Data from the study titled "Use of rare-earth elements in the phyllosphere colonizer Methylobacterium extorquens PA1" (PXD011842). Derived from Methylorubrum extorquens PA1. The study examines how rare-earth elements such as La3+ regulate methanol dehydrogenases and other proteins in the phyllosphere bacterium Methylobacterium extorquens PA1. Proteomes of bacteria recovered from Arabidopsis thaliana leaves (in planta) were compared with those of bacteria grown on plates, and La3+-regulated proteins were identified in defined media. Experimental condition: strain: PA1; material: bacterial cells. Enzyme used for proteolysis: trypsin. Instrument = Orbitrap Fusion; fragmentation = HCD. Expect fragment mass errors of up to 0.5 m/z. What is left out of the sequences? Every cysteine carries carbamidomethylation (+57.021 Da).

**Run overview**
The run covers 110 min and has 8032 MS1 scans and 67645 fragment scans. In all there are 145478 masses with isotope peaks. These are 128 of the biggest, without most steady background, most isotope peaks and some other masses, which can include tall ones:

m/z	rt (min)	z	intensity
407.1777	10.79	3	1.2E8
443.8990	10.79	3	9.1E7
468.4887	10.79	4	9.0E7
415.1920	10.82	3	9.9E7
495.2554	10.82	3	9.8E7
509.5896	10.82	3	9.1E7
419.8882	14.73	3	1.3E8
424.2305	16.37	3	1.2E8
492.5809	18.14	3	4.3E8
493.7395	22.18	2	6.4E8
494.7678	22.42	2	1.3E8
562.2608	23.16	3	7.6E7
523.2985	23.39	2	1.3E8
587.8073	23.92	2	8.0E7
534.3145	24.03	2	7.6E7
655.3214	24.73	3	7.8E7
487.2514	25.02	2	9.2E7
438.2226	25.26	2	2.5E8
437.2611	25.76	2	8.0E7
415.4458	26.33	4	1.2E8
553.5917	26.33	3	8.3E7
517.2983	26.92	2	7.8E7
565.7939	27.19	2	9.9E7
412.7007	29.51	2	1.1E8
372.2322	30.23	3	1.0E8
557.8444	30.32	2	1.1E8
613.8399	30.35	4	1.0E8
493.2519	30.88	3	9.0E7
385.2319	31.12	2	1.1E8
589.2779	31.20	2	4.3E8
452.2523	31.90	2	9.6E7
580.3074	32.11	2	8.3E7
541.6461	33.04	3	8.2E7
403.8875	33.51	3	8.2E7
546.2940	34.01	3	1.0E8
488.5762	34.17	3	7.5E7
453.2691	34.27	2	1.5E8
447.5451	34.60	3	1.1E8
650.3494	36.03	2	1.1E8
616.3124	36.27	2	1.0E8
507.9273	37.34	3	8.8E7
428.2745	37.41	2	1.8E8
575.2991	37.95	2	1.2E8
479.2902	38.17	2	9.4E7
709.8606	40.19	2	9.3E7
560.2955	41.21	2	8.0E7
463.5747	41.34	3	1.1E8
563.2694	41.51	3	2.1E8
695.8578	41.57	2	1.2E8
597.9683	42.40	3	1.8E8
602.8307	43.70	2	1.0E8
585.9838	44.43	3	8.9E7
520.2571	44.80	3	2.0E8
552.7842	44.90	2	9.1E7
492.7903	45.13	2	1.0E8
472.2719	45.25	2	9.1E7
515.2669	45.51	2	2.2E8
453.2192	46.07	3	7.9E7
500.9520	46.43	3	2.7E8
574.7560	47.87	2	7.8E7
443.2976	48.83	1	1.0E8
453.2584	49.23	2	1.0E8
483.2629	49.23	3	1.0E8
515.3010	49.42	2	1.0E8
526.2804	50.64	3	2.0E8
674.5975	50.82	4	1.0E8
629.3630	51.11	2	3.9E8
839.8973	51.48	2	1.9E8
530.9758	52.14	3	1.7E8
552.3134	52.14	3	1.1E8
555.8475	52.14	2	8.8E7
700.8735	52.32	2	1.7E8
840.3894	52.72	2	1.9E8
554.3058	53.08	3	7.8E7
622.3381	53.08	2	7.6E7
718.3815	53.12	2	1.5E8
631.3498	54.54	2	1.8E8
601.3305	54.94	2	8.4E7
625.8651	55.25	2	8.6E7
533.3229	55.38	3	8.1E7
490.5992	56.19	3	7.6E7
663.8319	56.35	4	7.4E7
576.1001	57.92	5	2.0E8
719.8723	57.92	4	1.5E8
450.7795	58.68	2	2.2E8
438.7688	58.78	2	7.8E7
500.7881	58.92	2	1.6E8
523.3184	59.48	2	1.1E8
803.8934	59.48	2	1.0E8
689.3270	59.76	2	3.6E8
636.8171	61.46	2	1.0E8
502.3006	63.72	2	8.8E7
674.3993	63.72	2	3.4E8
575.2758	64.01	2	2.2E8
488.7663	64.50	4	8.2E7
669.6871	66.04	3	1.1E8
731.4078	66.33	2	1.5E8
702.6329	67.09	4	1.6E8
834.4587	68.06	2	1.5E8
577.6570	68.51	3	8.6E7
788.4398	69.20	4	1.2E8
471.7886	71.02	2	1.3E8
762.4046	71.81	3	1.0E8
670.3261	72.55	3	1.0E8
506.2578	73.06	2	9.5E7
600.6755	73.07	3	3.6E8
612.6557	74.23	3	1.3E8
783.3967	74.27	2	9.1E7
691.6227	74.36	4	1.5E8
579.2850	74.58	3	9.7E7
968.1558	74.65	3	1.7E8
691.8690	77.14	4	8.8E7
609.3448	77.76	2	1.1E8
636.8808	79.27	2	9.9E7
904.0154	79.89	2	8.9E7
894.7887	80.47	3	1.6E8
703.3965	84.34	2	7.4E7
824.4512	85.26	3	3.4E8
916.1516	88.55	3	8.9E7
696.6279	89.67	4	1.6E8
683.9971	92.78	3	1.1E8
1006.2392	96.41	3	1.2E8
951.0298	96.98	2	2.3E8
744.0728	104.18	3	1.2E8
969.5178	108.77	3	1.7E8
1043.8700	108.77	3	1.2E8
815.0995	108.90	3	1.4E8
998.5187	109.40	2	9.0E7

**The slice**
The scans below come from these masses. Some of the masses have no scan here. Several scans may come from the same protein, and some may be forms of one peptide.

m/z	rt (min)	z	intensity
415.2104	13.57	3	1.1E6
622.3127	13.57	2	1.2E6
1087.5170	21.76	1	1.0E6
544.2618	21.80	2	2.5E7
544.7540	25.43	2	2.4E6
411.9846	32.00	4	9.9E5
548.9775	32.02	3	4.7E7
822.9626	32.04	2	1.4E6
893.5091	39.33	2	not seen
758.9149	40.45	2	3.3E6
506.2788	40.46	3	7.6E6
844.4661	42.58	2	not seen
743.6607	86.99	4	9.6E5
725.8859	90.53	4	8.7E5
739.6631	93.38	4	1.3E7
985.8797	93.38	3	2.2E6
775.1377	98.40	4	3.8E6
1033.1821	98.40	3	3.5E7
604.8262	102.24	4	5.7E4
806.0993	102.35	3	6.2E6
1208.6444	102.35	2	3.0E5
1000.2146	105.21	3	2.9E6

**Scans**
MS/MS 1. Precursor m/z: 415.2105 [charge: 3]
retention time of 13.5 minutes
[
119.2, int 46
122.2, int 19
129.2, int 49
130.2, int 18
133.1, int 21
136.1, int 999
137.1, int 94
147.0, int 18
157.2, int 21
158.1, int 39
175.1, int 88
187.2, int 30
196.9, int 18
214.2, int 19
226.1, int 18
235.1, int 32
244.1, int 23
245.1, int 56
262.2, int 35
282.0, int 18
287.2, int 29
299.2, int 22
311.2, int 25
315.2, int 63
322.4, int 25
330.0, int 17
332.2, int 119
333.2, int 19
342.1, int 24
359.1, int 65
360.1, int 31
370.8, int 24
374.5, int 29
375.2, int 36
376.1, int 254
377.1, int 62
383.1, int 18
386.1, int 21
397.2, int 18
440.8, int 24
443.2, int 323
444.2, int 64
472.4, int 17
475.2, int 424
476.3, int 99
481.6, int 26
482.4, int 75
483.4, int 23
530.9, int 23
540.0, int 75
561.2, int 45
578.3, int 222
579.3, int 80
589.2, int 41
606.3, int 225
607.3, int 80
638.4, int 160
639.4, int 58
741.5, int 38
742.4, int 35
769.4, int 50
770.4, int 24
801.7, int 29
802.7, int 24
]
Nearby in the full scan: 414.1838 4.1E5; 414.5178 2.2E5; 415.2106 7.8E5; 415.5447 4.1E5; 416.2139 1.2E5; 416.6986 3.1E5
Plausible peptides:
* RSAQYYVNSR (confidence 0.99)
Source protein: Small ribosomal subunit protein uS2 (rpsB, A9W4G3, Methylorubrum extorquens)
Marked peaks:
- Imm-Y, 136.1
- y(1), 175.1
- y(2), 262.2
- a(3), 287.2
- b(3), 315.2
- y(3), 376.1
- y(3) isotope, 377.1
- b(4), 443.2
- b(4) isotope, 444.2
- y(4), 475.2
- y(4) isotope, 476.3
- a(5), 578.3
- b(5), 606.3
- b(5) isotope, 607.3
- y(5), 638.4
- y(5) isotope, 639.4
- b(6), 769.4
- b(6) isotope, 770.4

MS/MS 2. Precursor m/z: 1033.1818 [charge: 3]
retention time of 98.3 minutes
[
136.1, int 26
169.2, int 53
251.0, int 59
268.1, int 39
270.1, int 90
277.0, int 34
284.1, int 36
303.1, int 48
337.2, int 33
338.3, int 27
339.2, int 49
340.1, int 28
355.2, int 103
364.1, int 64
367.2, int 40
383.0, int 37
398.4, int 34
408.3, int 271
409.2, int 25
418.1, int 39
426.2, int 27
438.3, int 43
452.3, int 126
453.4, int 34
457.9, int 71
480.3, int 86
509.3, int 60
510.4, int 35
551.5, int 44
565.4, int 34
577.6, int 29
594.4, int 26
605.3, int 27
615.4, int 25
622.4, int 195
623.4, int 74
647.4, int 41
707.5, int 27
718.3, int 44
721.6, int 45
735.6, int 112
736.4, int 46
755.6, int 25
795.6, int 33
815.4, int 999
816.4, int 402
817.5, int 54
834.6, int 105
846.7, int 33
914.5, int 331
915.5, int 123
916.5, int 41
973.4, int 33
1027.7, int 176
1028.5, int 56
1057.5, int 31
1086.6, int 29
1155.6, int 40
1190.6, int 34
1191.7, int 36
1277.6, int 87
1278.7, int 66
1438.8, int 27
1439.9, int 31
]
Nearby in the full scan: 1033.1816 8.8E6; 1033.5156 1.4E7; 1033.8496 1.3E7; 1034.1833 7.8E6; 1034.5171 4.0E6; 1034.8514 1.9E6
Plausible peptides:
* LGIPVAAIVDTNCNPDGISYIVPANDDAGR (confidence 0.99)
Source protein: Small ribosomal subunit protein uS2 (rpsB, A9W4G3, Methylorubrum extorquens)
Marked peaks:
- Imm-Y, 136.1
- b(3), 284.1
- y(3), 303.1
- y(8)^2+, 408.3
- a(5), 452.3
- y(9)^2+, 457.9
- b(5), 480.3
- b(6), 551.5
- b(7), 622.4
- b(7) isotope, 623.4
- y(6), 647.4
- y(7), 718.3
- b(8), 735.6
- b(8) isotope, 736.4
- y(8), 815.4
- y(8) isotope, 816.4
- b(9), 834.6
- y(9), 914.5
- y(9) isotope, 915.5
- y(10), 1027.7
- y(10) isotope, 1028.5
- y(12), 1277.6
- y(12) isotope, 1278.7
- b(14), 1438.8

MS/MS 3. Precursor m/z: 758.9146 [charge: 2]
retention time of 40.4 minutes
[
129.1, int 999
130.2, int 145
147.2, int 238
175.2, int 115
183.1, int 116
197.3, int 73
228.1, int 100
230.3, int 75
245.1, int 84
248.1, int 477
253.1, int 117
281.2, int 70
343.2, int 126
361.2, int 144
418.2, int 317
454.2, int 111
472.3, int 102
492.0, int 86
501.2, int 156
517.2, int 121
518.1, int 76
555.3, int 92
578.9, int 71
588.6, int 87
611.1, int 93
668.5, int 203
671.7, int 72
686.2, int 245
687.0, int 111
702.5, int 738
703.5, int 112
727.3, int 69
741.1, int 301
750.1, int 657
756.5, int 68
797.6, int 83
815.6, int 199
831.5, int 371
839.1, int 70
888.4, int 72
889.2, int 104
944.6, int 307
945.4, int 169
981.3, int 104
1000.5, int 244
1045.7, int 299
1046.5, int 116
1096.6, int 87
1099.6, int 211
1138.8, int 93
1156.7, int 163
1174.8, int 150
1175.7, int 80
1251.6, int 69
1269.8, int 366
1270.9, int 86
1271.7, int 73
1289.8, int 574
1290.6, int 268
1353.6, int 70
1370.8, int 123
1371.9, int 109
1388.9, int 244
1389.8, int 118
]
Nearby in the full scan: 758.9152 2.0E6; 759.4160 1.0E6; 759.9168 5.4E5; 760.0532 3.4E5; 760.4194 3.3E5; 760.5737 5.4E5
Plausible peptides:
* KVDETLEGGAVGLTK (confidence 0.99)
Source protein: Small ribosomal subunit protein uS2 (rpsB, A9W4G3, Methylorubrum extorquens)
Marked peaks:
- y(1)-H2O, 129.1
- y(1), 147.2
- b(2), 228.1
- y(2)-H2O, 230.3
- y(2), 248.1
- b(3), 343.2
- y(3), 361.2
- y(4), 418.2
- b(4), 472.3
- b(5)-H2O, 555.3
- b(6)-H2O, 668.5
- y(8), 702.5
- y(8) isotope, 703.5
- prec-H2O^2+, 750.1
- b(7)-H2O, 797.6
- b(7), 815.6
- y(9), 831.5
- y(10), 944.6
- b(10), 1000.5
- y(11), 1045.7
- b(11), 1099.6
- b(12), 1156.7
- y(12), 1174.8
- y(12) isotope, 1175.7
- b(13)-H2O, 1251.6
- b(13), 1269.8
- b(13) isotope, 1270.9
- y(13), 1289.8
- y(13) isotope, 1290.6
- b(14)-NH3, 1353.6
- b(14), 1370.8
- b(14) isotope, 1371.9
- y(14), 1388.9
- y(14) isotope, 1389.8

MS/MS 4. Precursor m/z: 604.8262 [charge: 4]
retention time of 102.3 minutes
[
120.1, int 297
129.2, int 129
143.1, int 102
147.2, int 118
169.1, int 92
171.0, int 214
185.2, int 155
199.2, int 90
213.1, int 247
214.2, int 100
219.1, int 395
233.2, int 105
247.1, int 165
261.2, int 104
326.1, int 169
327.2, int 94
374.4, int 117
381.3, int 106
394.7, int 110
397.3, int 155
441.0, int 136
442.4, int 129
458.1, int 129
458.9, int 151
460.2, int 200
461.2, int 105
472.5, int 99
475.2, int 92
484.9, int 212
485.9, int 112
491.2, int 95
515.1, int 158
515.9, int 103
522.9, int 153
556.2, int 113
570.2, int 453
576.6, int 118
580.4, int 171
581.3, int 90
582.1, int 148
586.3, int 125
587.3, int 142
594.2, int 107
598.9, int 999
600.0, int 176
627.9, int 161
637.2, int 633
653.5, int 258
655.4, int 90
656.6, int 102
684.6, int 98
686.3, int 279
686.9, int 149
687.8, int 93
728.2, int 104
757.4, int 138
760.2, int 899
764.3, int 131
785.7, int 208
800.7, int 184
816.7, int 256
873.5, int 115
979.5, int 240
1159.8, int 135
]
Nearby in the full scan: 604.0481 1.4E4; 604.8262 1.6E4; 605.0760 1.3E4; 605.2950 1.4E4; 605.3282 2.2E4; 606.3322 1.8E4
Plausible peptides:
* DMGGVPDLLFVIDTNKEQLAIK (confidence 0.99)
Source protein: Small ribosomal subunit protein uS2 (rpsB, A9W4G3, Methylorubrum extorquens)
Marked peaks:
- Imm-F, 120.1
- y(1)-H2O, 129.2
- y(1), 147.2
- a(2), 219.1
- b(2), 247.1
- b(5), 460.2
- y(8)^2+, 472.5
- y(11)^2+, 637.2
- y(13)^2+, 760.2
- y(14)^2+, 816.7
- y(15)^2+, 873.5
- y(17)^2+, 979.5
- y(10), 1159.8

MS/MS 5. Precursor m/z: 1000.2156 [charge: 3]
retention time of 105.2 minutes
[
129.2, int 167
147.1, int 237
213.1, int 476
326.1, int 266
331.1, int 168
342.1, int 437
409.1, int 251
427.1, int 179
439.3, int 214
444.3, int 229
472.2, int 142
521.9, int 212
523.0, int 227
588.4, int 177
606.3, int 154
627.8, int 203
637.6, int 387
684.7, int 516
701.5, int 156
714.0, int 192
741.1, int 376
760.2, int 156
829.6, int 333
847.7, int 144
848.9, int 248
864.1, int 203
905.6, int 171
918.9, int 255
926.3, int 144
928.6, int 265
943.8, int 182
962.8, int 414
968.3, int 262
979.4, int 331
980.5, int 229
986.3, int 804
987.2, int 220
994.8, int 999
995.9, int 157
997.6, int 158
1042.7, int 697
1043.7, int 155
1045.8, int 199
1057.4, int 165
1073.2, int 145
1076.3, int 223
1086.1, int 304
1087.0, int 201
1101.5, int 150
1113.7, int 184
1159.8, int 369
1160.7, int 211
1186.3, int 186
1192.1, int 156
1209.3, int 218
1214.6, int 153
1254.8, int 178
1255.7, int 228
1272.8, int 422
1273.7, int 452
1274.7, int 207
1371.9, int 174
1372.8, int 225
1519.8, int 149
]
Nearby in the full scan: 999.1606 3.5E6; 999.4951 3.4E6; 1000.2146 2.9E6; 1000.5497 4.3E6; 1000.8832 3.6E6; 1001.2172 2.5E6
Plausible peptides:
* [+43.0058]-ALGGIKDMGGVPDLLFVIDTNKEQLAIK (confidence 0.45)
Source protein: Small ribosomal subunit protein uS2 (rpsB, A9W4G3, Methylorubrum extorquens), if the peptide is right
Marked peaks:
- y(1)-H2O, 129.2
- y(1), 147.1
- y(3), 331.1
- b(4), 342.1
- y(4), 444.3
- b(11)^2+, 521.9
- y(9)^2+, 523.0
- b(14)^2+, 684.7
- y(6), 701.5
- b(15)^2+, 741.1
- y(13)^2+, 760.2
- y(7), 829.6
- b(17)^2+ or y(15)-H2O^2+, 864.1
- y(8), 943.8
- y(17)^2+, 979.4
- b(11), 1042.7
- b(11) isotope, 1043.7
- y(19)^2+, 1057.4
- y(10), 1159.8
- y(10) isotope, 1160.7
- b(13) or y(11)-H2O, 1254.8
- y(11)-NH3, 1255.7
- y(11), 1272.8
- y(12), 1371.9

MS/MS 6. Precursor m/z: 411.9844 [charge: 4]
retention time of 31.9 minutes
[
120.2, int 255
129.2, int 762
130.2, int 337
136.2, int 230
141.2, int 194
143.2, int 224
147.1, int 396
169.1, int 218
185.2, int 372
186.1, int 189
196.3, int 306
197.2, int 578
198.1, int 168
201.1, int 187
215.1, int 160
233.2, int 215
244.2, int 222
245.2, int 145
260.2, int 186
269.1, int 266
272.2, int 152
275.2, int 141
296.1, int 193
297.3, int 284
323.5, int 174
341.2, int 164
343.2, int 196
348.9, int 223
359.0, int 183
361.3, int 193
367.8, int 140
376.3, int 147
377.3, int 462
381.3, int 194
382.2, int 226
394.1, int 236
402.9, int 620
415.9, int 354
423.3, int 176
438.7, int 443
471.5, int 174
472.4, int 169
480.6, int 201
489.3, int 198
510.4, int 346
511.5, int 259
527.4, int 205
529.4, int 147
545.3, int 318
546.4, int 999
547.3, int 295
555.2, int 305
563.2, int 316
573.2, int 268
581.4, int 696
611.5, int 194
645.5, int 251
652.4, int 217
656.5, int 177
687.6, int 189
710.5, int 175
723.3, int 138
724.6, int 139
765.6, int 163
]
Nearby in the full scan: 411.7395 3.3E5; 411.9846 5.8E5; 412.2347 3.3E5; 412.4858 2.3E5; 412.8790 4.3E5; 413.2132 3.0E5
Compared with scan 3, the neutral mass is about 128.09 Da heavier. The peaks in common include that scan's b(3) and y(1). Shifted by that mass: that scan's y(2) to 376.3 (y(3) here), y(3) to 489.3 (y(4) here), y(4) to 546.4 (y(5) here).
Plausible peptides:
* KVDETLEGGAVGLTKK (confidence 0.99)
Source protein: Small ribosomal subunit protein uS2 (rpsB, A9W4G3, Methylorubrum extorquens)
Marked peaks:
- y(1), 147.1
- y(2), 275.2
- b(3), 343.2
- y(3), 376.3
- y(9)^2+, 415.9
- y(10)^2+, 480.6
- y(4), 489.3
- y(5), 546.4
- y(5) isotope, 547.3
- b(5), 573.2
- y(6), 645.5

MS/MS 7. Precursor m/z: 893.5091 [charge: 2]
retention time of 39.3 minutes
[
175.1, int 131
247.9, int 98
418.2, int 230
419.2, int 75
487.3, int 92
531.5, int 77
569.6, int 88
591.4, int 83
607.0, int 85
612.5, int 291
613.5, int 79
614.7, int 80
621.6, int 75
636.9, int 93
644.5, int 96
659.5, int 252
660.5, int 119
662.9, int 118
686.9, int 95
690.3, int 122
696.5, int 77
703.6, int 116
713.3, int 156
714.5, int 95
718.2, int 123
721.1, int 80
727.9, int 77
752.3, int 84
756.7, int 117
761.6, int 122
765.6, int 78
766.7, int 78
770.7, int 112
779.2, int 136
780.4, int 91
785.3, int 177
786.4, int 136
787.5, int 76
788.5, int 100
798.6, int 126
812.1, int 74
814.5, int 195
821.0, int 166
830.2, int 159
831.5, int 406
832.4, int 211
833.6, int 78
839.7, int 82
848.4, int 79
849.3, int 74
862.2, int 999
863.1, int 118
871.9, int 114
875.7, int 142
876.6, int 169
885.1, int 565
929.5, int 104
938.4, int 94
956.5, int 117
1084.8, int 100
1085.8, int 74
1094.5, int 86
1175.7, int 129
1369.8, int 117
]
Compared with scan 3, the neutral mass is about 269.19 Da heavier. Shared peaks include that scan's y(4) and y(9). Moved by the same mass: that scan's b(3) to 612.5 (b(5) here), b(7) to 1084.8 (b(9) here).
Plausible peptides:
* LRKVDETLEGGAVGLTK (confidence 0.85)
Source protein: Small ribosomal subunit protein uS2 (rpsB, A9W4G3, Methylorubrum extorquens)
Marked peaks:
- y(4), 418.2
- y(4) isotope, 419.2
- b(5), 612.5
- b(5) isotope, 613.5
- a(7) or y(9)-NH3, 814.5
- y(9), 831.5
- y(9) isotope, 832.4
- b(8)-NH3, 938.4
- b(9), 1084.8
- b(9) isotope, 1085.8

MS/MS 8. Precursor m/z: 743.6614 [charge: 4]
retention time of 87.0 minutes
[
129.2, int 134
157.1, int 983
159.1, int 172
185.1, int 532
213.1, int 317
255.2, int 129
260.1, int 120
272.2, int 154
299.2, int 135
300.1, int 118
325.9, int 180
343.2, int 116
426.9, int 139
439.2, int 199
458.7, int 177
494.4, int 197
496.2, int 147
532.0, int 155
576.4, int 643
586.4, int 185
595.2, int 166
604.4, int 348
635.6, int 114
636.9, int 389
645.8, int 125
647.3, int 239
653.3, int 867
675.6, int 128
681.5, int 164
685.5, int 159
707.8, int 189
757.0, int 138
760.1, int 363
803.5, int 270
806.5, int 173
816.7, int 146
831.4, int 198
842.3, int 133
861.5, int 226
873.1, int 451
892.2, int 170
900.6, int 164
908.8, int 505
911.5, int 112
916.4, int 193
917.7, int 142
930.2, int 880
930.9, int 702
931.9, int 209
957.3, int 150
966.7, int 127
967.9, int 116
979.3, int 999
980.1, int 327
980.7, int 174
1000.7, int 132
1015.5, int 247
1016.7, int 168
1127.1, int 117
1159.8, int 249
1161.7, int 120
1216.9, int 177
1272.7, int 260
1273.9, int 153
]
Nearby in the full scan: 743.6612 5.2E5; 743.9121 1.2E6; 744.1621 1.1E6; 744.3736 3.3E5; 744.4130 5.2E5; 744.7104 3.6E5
Compared with scan 4, the neutral mass is about 555.34 Da heavier. The peaks in common include that scan's y(11)^2+, y(13)^2+, y(14)^2+, y(15)^2+ and y(17)^2+. Moved by the same mass: scan 4's b(5) to 1015.5 (b(11) here).
Plausible peptides:
* ALGGIKDM[+15.9949]GGVPDLLFVIDTNKEQLAIK (confidence 0.90)
Source protein: Small ribosomal subunit protein uS2 (rpsB, A9W4G3, Methylorubrum extorquens)
Marked peaks:
- a(2), 157.1
- b(2), 185.1
- y(2), 260.1
- b(4), 299.2
- b(10)^2+, 458.7
- y(11)^2+, 636.9
- y(17)^3+, 653.3
- y(13)^2+, 760.1
- y(14)^2+, 816.7
- a(9), 831.4
- y(15)^2+, 873.1
- b(10), 916.4
- y(26)^3+ or y(16)^2+, 930.2
- y(17)^2+, 979.3
- b(11), 1015.5
- b(11) isotope, 1016.7
- b(22)-H2O^2+, 1127.1
- y(22)^2+, 1216.9
- y(11), 1272.7

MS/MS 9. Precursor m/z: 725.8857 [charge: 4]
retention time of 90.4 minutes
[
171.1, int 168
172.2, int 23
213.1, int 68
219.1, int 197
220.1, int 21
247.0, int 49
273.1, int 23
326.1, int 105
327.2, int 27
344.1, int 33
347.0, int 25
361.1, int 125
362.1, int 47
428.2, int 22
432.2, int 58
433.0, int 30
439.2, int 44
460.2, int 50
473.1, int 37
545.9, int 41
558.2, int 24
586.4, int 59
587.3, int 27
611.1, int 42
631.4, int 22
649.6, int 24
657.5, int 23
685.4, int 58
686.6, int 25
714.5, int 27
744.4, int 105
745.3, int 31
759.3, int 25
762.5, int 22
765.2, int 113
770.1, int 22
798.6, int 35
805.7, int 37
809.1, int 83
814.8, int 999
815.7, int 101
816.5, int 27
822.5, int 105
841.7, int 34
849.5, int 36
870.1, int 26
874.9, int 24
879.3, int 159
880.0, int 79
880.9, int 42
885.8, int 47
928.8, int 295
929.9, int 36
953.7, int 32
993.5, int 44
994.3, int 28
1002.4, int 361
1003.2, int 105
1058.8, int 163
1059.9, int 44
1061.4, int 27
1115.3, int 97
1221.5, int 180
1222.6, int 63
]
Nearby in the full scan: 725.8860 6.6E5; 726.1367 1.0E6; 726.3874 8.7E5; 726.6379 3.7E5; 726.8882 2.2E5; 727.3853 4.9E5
Compared with scan 4, the neutral mass is about 484.24 Da heavier. Shared peaks include that scan's b(2) and b(5). Shifted by that mass, divided by the ion's charge: scan 4's y(1) to 631.4 (y(5) here), y(11)^2+ to 879.3 (y(15)^2+ here), y(13)^2+ to 1002.4 (y(17)^2+ here), y(14)^2+ to 1058.8 (y(18)^2+ here), y(15)^2+ to 1115.3 (y(19)^2+ here).
Plausible peptides:
* DMGGVPDLLFVIDTNKEQLAIKEAQR (confidence 0.99)
Source protein: Small ribosomal subunit protein uS2 (rpsB, A9W4G3, Methylorubrum extorquens)
Marked peaks:
- a(2), 219.1
- b(2), 247.0
- b(4), 361.1
- b(5), 460.2
- y(5), 631.4
- y(6), 744.4
- y(6) isotope, 745.3
- y(13)^2+, 765.2
- y(21)^3+, 814.8
- y(14)^2+, 822.5
- y(15)^2+, 879.3
- y(16)^2+ or y(8), 928.8
- y(17)^2+, 1002.4
- y(18)^2+, 1058.8
- y(19)^2+, 1115.3
- y(21)^2+, 1221.5

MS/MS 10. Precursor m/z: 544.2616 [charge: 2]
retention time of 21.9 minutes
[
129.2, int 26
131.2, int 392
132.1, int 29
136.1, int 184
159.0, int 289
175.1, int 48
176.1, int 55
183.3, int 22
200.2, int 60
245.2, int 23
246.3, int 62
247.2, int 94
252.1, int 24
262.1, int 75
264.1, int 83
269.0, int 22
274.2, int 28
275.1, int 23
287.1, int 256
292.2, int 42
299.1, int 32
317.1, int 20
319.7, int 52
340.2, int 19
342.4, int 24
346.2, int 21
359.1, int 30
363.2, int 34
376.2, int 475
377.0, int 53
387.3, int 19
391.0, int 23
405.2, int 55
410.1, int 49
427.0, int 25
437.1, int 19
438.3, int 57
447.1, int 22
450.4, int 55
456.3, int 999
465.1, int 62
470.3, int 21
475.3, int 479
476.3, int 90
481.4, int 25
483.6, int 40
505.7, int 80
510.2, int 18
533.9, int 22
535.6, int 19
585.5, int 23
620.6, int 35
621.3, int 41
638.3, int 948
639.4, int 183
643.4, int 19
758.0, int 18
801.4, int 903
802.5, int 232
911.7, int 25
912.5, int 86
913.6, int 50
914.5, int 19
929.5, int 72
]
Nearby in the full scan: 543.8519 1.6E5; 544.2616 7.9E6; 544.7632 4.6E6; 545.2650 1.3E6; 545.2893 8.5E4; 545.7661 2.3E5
Compared with scan 1, the neutral mass is about 156.10 Da lighter. Recurring here: scan 1's y(1), y(2), y(3), y(4) and y(5). Shifted by that mass: that scan's b(3) to 159.0 (b(2) here), b(4) to 287.1 (b(3) here).
Plausible peptides:
* SAQYYVNSR (confidence 0.99)
Source protein: Small ribosomal subunit protein uS2 (rpsB, A9W4G3, Methylorubrum extorquens)
Marked peaks:
- a(2), 131.2
- Imm-Y, 136.1
- b(2), 159.0
- y(1), 175.1
- y(2)-NH3, 245.2
- y(2), 262.1
- b(3)-H2O, 269.0
- b(3), 287.1
- y(5)^2+, 319.7
- y(3)-NH3, 359.1
- y(3), 376.2
- y(3) isotope, 377.0
- y(7)-H2O^2+, 456.3
- y(4), 475.3
- y(4) isotope, 476.3
- y(5)-NH3, 621.3
- y(5), 638.3
- y(5) isotope, 639.4
- y(6), 801.4
- y(6) isotope, 802.5
- y(7), 929.5

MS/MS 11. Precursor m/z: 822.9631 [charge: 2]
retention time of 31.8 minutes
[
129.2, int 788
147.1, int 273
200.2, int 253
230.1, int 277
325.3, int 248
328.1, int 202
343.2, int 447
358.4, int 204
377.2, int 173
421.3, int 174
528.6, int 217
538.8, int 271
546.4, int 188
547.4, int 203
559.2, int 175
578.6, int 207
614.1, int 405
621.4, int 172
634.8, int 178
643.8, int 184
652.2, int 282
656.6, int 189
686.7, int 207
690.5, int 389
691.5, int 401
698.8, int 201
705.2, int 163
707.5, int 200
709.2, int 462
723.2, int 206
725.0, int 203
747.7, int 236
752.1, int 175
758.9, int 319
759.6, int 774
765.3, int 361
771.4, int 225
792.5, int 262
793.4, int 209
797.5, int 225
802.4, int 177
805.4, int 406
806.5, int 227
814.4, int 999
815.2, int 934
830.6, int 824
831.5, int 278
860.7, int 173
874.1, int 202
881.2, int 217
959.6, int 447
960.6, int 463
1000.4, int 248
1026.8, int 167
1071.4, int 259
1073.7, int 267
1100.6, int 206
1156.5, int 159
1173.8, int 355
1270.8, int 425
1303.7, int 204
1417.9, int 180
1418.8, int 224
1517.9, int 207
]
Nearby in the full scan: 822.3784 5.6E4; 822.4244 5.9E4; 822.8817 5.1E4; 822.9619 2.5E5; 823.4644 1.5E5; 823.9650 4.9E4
Same neutral mass as scan 6, at another charge and at about the same time. The peaks in common include scan 6's b(3), y(1) and y(5).
Plausible peptides:
* KVDETLEGGAVGLTKK (confidence 0.99)
Source protein: Small ribosomal subunit protein uS2 (rpsB, A9W4G3, Methylorubrum extorquens)
Marked peaks:
- y(1)-H2O, 129.2
- y(1), 147.1
- a(2), 200.2
- b(3)-H2O, 325.3
- b(3), 343.2
- y(5), 546.4
- y(13)^2+, 652.2
- y(14)^2+, 709.2
- y(15)^2+, 758.9
- b(7)-H2O, 797.5
- prec-H2O^2+, 814.4
- y(9), 830.6
- y(9) isotope, 831.5
- y(10), 959.6
- b(10), 1000.4
- b(12), 1156.5
- y(12), 1173.8
- y(14), 1417.9

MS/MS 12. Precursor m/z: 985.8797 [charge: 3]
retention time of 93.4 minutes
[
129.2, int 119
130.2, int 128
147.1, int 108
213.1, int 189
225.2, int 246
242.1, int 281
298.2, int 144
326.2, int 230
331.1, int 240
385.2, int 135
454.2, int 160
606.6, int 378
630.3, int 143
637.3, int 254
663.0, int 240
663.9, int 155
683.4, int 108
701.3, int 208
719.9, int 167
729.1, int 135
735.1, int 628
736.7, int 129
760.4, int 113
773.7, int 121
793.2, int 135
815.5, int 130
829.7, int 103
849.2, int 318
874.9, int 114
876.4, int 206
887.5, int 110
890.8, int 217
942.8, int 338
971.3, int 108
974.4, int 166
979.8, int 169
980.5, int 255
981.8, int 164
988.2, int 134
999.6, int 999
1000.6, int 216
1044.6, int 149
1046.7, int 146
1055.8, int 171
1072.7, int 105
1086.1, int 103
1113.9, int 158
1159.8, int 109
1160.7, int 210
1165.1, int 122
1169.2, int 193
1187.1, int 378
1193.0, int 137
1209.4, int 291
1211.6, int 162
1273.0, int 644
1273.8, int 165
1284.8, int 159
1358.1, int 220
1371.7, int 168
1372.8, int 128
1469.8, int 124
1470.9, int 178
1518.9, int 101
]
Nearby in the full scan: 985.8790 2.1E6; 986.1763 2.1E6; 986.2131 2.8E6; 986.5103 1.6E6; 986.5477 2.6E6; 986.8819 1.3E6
Relative to scan 4, this peptide measures about 539.34 Da heavier. Recurring here: that scan's y(1) and y(10). Moved by the same mass: that scan's b(5) to 999.6 (b(11) here).
Plausible peptides:
* ALGGIKDMGGVPDLLFVIDTNKEQLAIK (confidence 0.99)
Source protein: Small ribosomal subunit protein uS2 (rpsB, A9W4G3, Methylorubrum extorquens)
Marked peaks:
- y(1), 147.1
- b(3), 242.1
- y(3), 331.1
- b(13)^2+, 606.6
- b(7)-H2O or y(11)^2+, 637.3
- b(14)^2+, 663.0
- y(6)-H2O, 683.4
- y(6), 701.3
- b(16)^2+, 793.2
- y(7), 829.7
- y(23)^3+, 849.2
- b(11), 999.6
- b(11) isotope, 1000.6
- y(9), 1044.6
- y(10), 1159.8
- b(23)^2+, 1193.0
- b(13), 1211.6
- y(23)^2+, 1273.0
- y(25)^2+, 1358.1
- y(12), 1371.7
- y(12) isotope, 1372.8
- y(13), 1518.9

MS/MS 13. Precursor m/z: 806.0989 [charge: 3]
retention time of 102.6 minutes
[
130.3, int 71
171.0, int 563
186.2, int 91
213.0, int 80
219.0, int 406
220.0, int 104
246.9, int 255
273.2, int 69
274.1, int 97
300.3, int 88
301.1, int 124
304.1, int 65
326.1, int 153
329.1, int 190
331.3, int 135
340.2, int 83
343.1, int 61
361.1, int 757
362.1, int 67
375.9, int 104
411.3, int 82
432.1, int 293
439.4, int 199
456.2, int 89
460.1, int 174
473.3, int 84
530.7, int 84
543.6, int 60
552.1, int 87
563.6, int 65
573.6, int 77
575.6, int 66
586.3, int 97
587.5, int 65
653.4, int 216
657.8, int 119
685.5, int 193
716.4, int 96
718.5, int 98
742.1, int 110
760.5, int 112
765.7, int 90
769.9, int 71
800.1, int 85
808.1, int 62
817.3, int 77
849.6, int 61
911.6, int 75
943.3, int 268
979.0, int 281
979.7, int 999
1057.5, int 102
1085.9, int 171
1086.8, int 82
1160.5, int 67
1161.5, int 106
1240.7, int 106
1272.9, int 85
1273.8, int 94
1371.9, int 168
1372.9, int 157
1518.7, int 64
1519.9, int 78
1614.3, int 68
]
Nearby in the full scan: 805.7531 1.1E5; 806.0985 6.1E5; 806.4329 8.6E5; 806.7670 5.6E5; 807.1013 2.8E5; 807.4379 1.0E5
Relative to scan 9, this peptide measures about 484.24 Da lighter. Recurring here: that scan's b(2), b(4) and b(5). Moved by the same mass, divided by the ion's charge: scan 9's y(21)^2+ to 979.0 (y(17)^2+ here), y(21)^3+ to 653.4 (y(17)^3+ here).
Plausible peptides:
* DMGGVPDLLFVIDTNKEQLAIK (confidence 0.99)
Source protein: Small ribosomal subunit protein uS2 (rpsB, A9W4G3, Methylorubrum extorquens)
Marked peaks:
- a(2), 219.0
- b(2), 246.9
- b(3), 304.1
- y(3), 331.3
- b(4)-H2O, 343.1
- b(4), 361.1
- b(4) isotope, 362.1
- a(5), 432.1
- b(5), 460.1
- y(17)^3+, 653.4
- prec-H2O^3+, 800.1
- b(16)-H2O^2+, 849.6
- y(17)^2+, 979.0
- y(19)^2+, 1057.5
- y(20)^2+, 1085.9
- y(11), 1272.9
- y(12), 1371.9
- y(12) isotope, 1372.9
- y(13), 1518.7

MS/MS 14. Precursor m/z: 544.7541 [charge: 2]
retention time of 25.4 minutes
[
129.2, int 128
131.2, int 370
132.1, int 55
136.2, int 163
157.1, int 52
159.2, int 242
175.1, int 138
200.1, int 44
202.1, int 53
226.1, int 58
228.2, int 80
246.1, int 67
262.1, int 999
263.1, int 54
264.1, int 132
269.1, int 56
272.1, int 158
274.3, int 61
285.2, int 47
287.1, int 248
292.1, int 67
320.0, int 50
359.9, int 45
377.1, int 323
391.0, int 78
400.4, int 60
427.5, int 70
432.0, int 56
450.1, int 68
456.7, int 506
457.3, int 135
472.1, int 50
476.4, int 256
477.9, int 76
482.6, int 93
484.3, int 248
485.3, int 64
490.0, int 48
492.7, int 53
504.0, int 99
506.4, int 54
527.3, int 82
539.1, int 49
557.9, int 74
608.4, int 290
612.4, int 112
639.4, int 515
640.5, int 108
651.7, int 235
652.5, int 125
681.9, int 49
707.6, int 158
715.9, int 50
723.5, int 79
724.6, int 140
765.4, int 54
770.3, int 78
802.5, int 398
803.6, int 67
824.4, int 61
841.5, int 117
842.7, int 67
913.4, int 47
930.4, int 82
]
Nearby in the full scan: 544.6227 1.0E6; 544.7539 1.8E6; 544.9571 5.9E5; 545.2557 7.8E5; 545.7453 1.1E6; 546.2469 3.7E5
Compared with scan 10, the neutral mass is about 0.98 Da heavier. Shared peaks include scan 10's b(2), b(3), y(1) and y(2).
Plausible peptides:
* SAQYYVN[+0.9840]SR (confidence 0.95)
Source protein: Small ribosomal subunit protein uS2 (rpsB, A9W4G3, Methylorubrum extorquens)
Marked peaks:
- a(2), 131.2
- Imm-Y, 136.2
- y(1)-H2O, 157.1
- b(2), 159.2
- y(1), 175.1
- y(2), 262.1
- b(3)-H2O, 269.1
- b(3), 287.1
- y(3), 377.1
- b(4), 450.1
- y(4), 476.4
- y(5), 639.4
- y(5) isotope, 640.5
- y(6), 802.5
- y(6) isotope, 803.6
- y(7)-NH3, 913.4
- y(7), 930.4

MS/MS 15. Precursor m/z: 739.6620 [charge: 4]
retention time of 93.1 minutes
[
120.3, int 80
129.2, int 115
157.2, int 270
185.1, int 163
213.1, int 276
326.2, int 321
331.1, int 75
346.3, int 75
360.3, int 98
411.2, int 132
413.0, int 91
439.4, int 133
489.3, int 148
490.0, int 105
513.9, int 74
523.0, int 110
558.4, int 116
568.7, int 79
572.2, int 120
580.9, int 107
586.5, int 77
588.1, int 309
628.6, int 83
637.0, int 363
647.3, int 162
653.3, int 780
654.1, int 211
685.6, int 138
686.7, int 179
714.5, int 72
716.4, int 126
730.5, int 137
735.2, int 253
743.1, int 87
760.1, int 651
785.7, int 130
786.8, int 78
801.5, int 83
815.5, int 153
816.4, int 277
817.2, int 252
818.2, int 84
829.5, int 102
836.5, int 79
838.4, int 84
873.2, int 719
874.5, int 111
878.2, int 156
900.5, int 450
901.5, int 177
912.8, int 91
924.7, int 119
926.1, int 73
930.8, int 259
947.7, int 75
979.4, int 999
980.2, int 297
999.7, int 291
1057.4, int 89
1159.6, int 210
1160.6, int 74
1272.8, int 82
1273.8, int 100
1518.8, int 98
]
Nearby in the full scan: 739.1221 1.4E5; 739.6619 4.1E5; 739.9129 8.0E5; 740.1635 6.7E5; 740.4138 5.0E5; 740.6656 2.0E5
Same neutral mass as scan 12, in a different charge state and at about the same time. Shared peaks include scan 12's b(11), y(3), y(7), y(10) and y(13).
Plausible peptides:
* ALGGIKDMGGVPDLLFVIDTNKEQLAIK (confidence 0.99)
Source protein: Small ribosomal subunit protein uS2 (rpsB, A9W4G3, Methylorubrum extorquens)
Marked peaks:
- Imm-F, 120.3
- y(1)-H2O, 129.2
- a(2), 157.2
- b(2), 185.1
- y(3), 331.1
- y(9)-H2O^2+, 513.9
- y(9)^2+, 523.0
- y(5), 572.2
- y(11)^2+, 637.0
- y(17)^3+, 653.3
- y(12)^2+, 686.7
- prec-H2O^4+, 735.2
- y(13)^2+, 760.1
- a(9), 815.5
- y(14)^2+, 816.4
- y(7), 829.5
- b(24)^3+, 838.4
- y(15)^2+, 873.2
- b(10), 900.5
- b(10) isotope, 901.5
- y(26)^3+, 924.7
- y(16)^2+, 930.8
- b(19)-H2O^2+, 947.7
- y(17)^2+, 979.4
- b(11), 999.7
- y(19)^2+, 1057.4
- y(10), 1159.6
- y(10) isotope, 1160.6
- y(11) or y(23)^2+, 1272.8
- y(13), 1518.8

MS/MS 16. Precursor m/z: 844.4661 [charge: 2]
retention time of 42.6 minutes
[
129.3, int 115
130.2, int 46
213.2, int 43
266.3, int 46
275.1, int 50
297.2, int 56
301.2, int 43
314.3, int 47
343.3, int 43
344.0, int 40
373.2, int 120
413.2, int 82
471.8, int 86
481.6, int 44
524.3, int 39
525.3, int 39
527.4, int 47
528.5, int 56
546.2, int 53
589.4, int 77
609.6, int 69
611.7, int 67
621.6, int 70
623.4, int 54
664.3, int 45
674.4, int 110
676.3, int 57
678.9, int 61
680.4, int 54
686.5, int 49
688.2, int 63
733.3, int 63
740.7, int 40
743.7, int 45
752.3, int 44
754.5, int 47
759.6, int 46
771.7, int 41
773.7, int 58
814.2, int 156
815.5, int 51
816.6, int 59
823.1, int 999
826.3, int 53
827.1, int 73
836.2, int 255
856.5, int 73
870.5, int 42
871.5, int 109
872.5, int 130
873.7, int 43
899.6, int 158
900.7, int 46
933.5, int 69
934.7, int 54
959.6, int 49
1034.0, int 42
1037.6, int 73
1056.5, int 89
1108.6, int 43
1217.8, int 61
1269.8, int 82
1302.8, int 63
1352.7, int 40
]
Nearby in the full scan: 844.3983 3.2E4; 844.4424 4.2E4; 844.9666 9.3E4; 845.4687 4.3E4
Relative to scan 3, the neutral mass is about 171.10 Da heavier. Shared peaks include scan 3's b(3), b(7) and b(13). Shifted by that mass: that scan's y(4) to 589.4 (y(5) here).
Plausible peptides:
* KVDETLEGGAVGLTK[+43.0058]K (confidence 0.80)
* KVDETLEGGAVGLTKK[+43.0058] (confidence 0.10)
Same sequence; the site is what is uncertain.
Source protein: Small ribosomal subunit protein uS2 (rpsB, A9W4G3, Methylorubrum extorquens)
Marked peaks (top candidate):
- y(1)-H2O, 129.3
- y(2)-NH3, 301.2
- b(3), 343.3
- y(5), 589.4
- b(6), 686.5
- y(7), 759.6
- b(7), 815.5
- y(8), 816.6
- y(9)-NH3, 856.5
- b(8), 872.5
- b(13), 1269.8
- b(14)-H2O, 1352.7

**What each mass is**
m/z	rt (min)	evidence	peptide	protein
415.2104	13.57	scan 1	RSAQYYVNSR	rpsB
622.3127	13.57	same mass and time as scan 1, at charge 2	RSAQYYVNSR	rpsB
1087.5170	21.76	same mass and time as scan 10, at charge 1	SAQYYVNSR	rpsB
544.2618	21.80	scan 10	SAQYYVNSR	rpsB
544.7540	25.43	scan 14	SAQYYVN[+0.9840]SR	rpsB
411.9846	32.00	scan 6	KVDETLEGGAVGLTKK	rpsB
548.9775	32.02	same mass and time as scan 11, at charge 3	KVDETLEGGAVGLTKK	rpsB
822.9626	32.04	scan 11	KVDETLEGGAVGLTKK	rpsB
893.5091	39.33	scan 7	LRKVDETLEGGAVGLTK	rpsB
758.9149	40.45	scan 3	KVDETLEGGAVGLTK	rpsB
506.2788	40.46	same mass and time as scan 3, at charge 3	KVDETLEGGAVGLTK	rpsB
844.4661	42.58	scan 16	KVDETLEGGAVGLTK[+43.0058]K (site uncertain)	rpsB
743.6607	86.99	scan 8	ALGGIKDM[+15.9949]GGVPDLLFVIDTNKEQLAIK	rpsB
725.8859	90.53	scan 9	DMGGVPDLLFVIDTNKEQLAIKEAQR	rpsB
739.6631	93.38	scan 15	ALGGIKDMGGVPDLLFVIDTNKEQLAIK	rpsB
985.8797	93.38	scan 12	ALGGIKDMGGVPDLLFVIDTNKEQLAIK	rpsB
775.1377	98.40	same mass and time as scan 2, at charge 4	LGIPVAAIVDTNCNPDGISYIVPANDDAGR	rpsB
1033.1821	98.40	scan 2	LGIPVAAIVDTNCNPDGISYIVPANDDAGR	rpsB
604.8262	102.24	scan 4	DMGGVPDLLFVIDTNKEQLAIK	rpsB
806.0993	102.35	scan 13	DMGGVPDLLFVIDTNKEQLAIK	rpsB
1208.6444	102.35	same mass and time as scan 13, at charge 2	DMGGVPDLLFVIDTNKEQLAIK	rpsB
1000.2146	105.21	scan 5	[+43.0058]-ALGGIKDMGGVPDLLFVIDTNKEQLAIK (only a guess)	rpsB, if the peptide is right

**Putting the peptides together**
- Scans 1, 2, 3, 4, 6, 7, 8, 9, 10, 11, 12, 13, 14, 15 and 16: 9 peptides of Small ribosomal subunit protein uS2 (rpsB, A9W4G3, Methylorubrum extorquens). These scans cover residues 87-96, 115-132 and 147-208 of its 355 residues. Scan 5 may belong here too.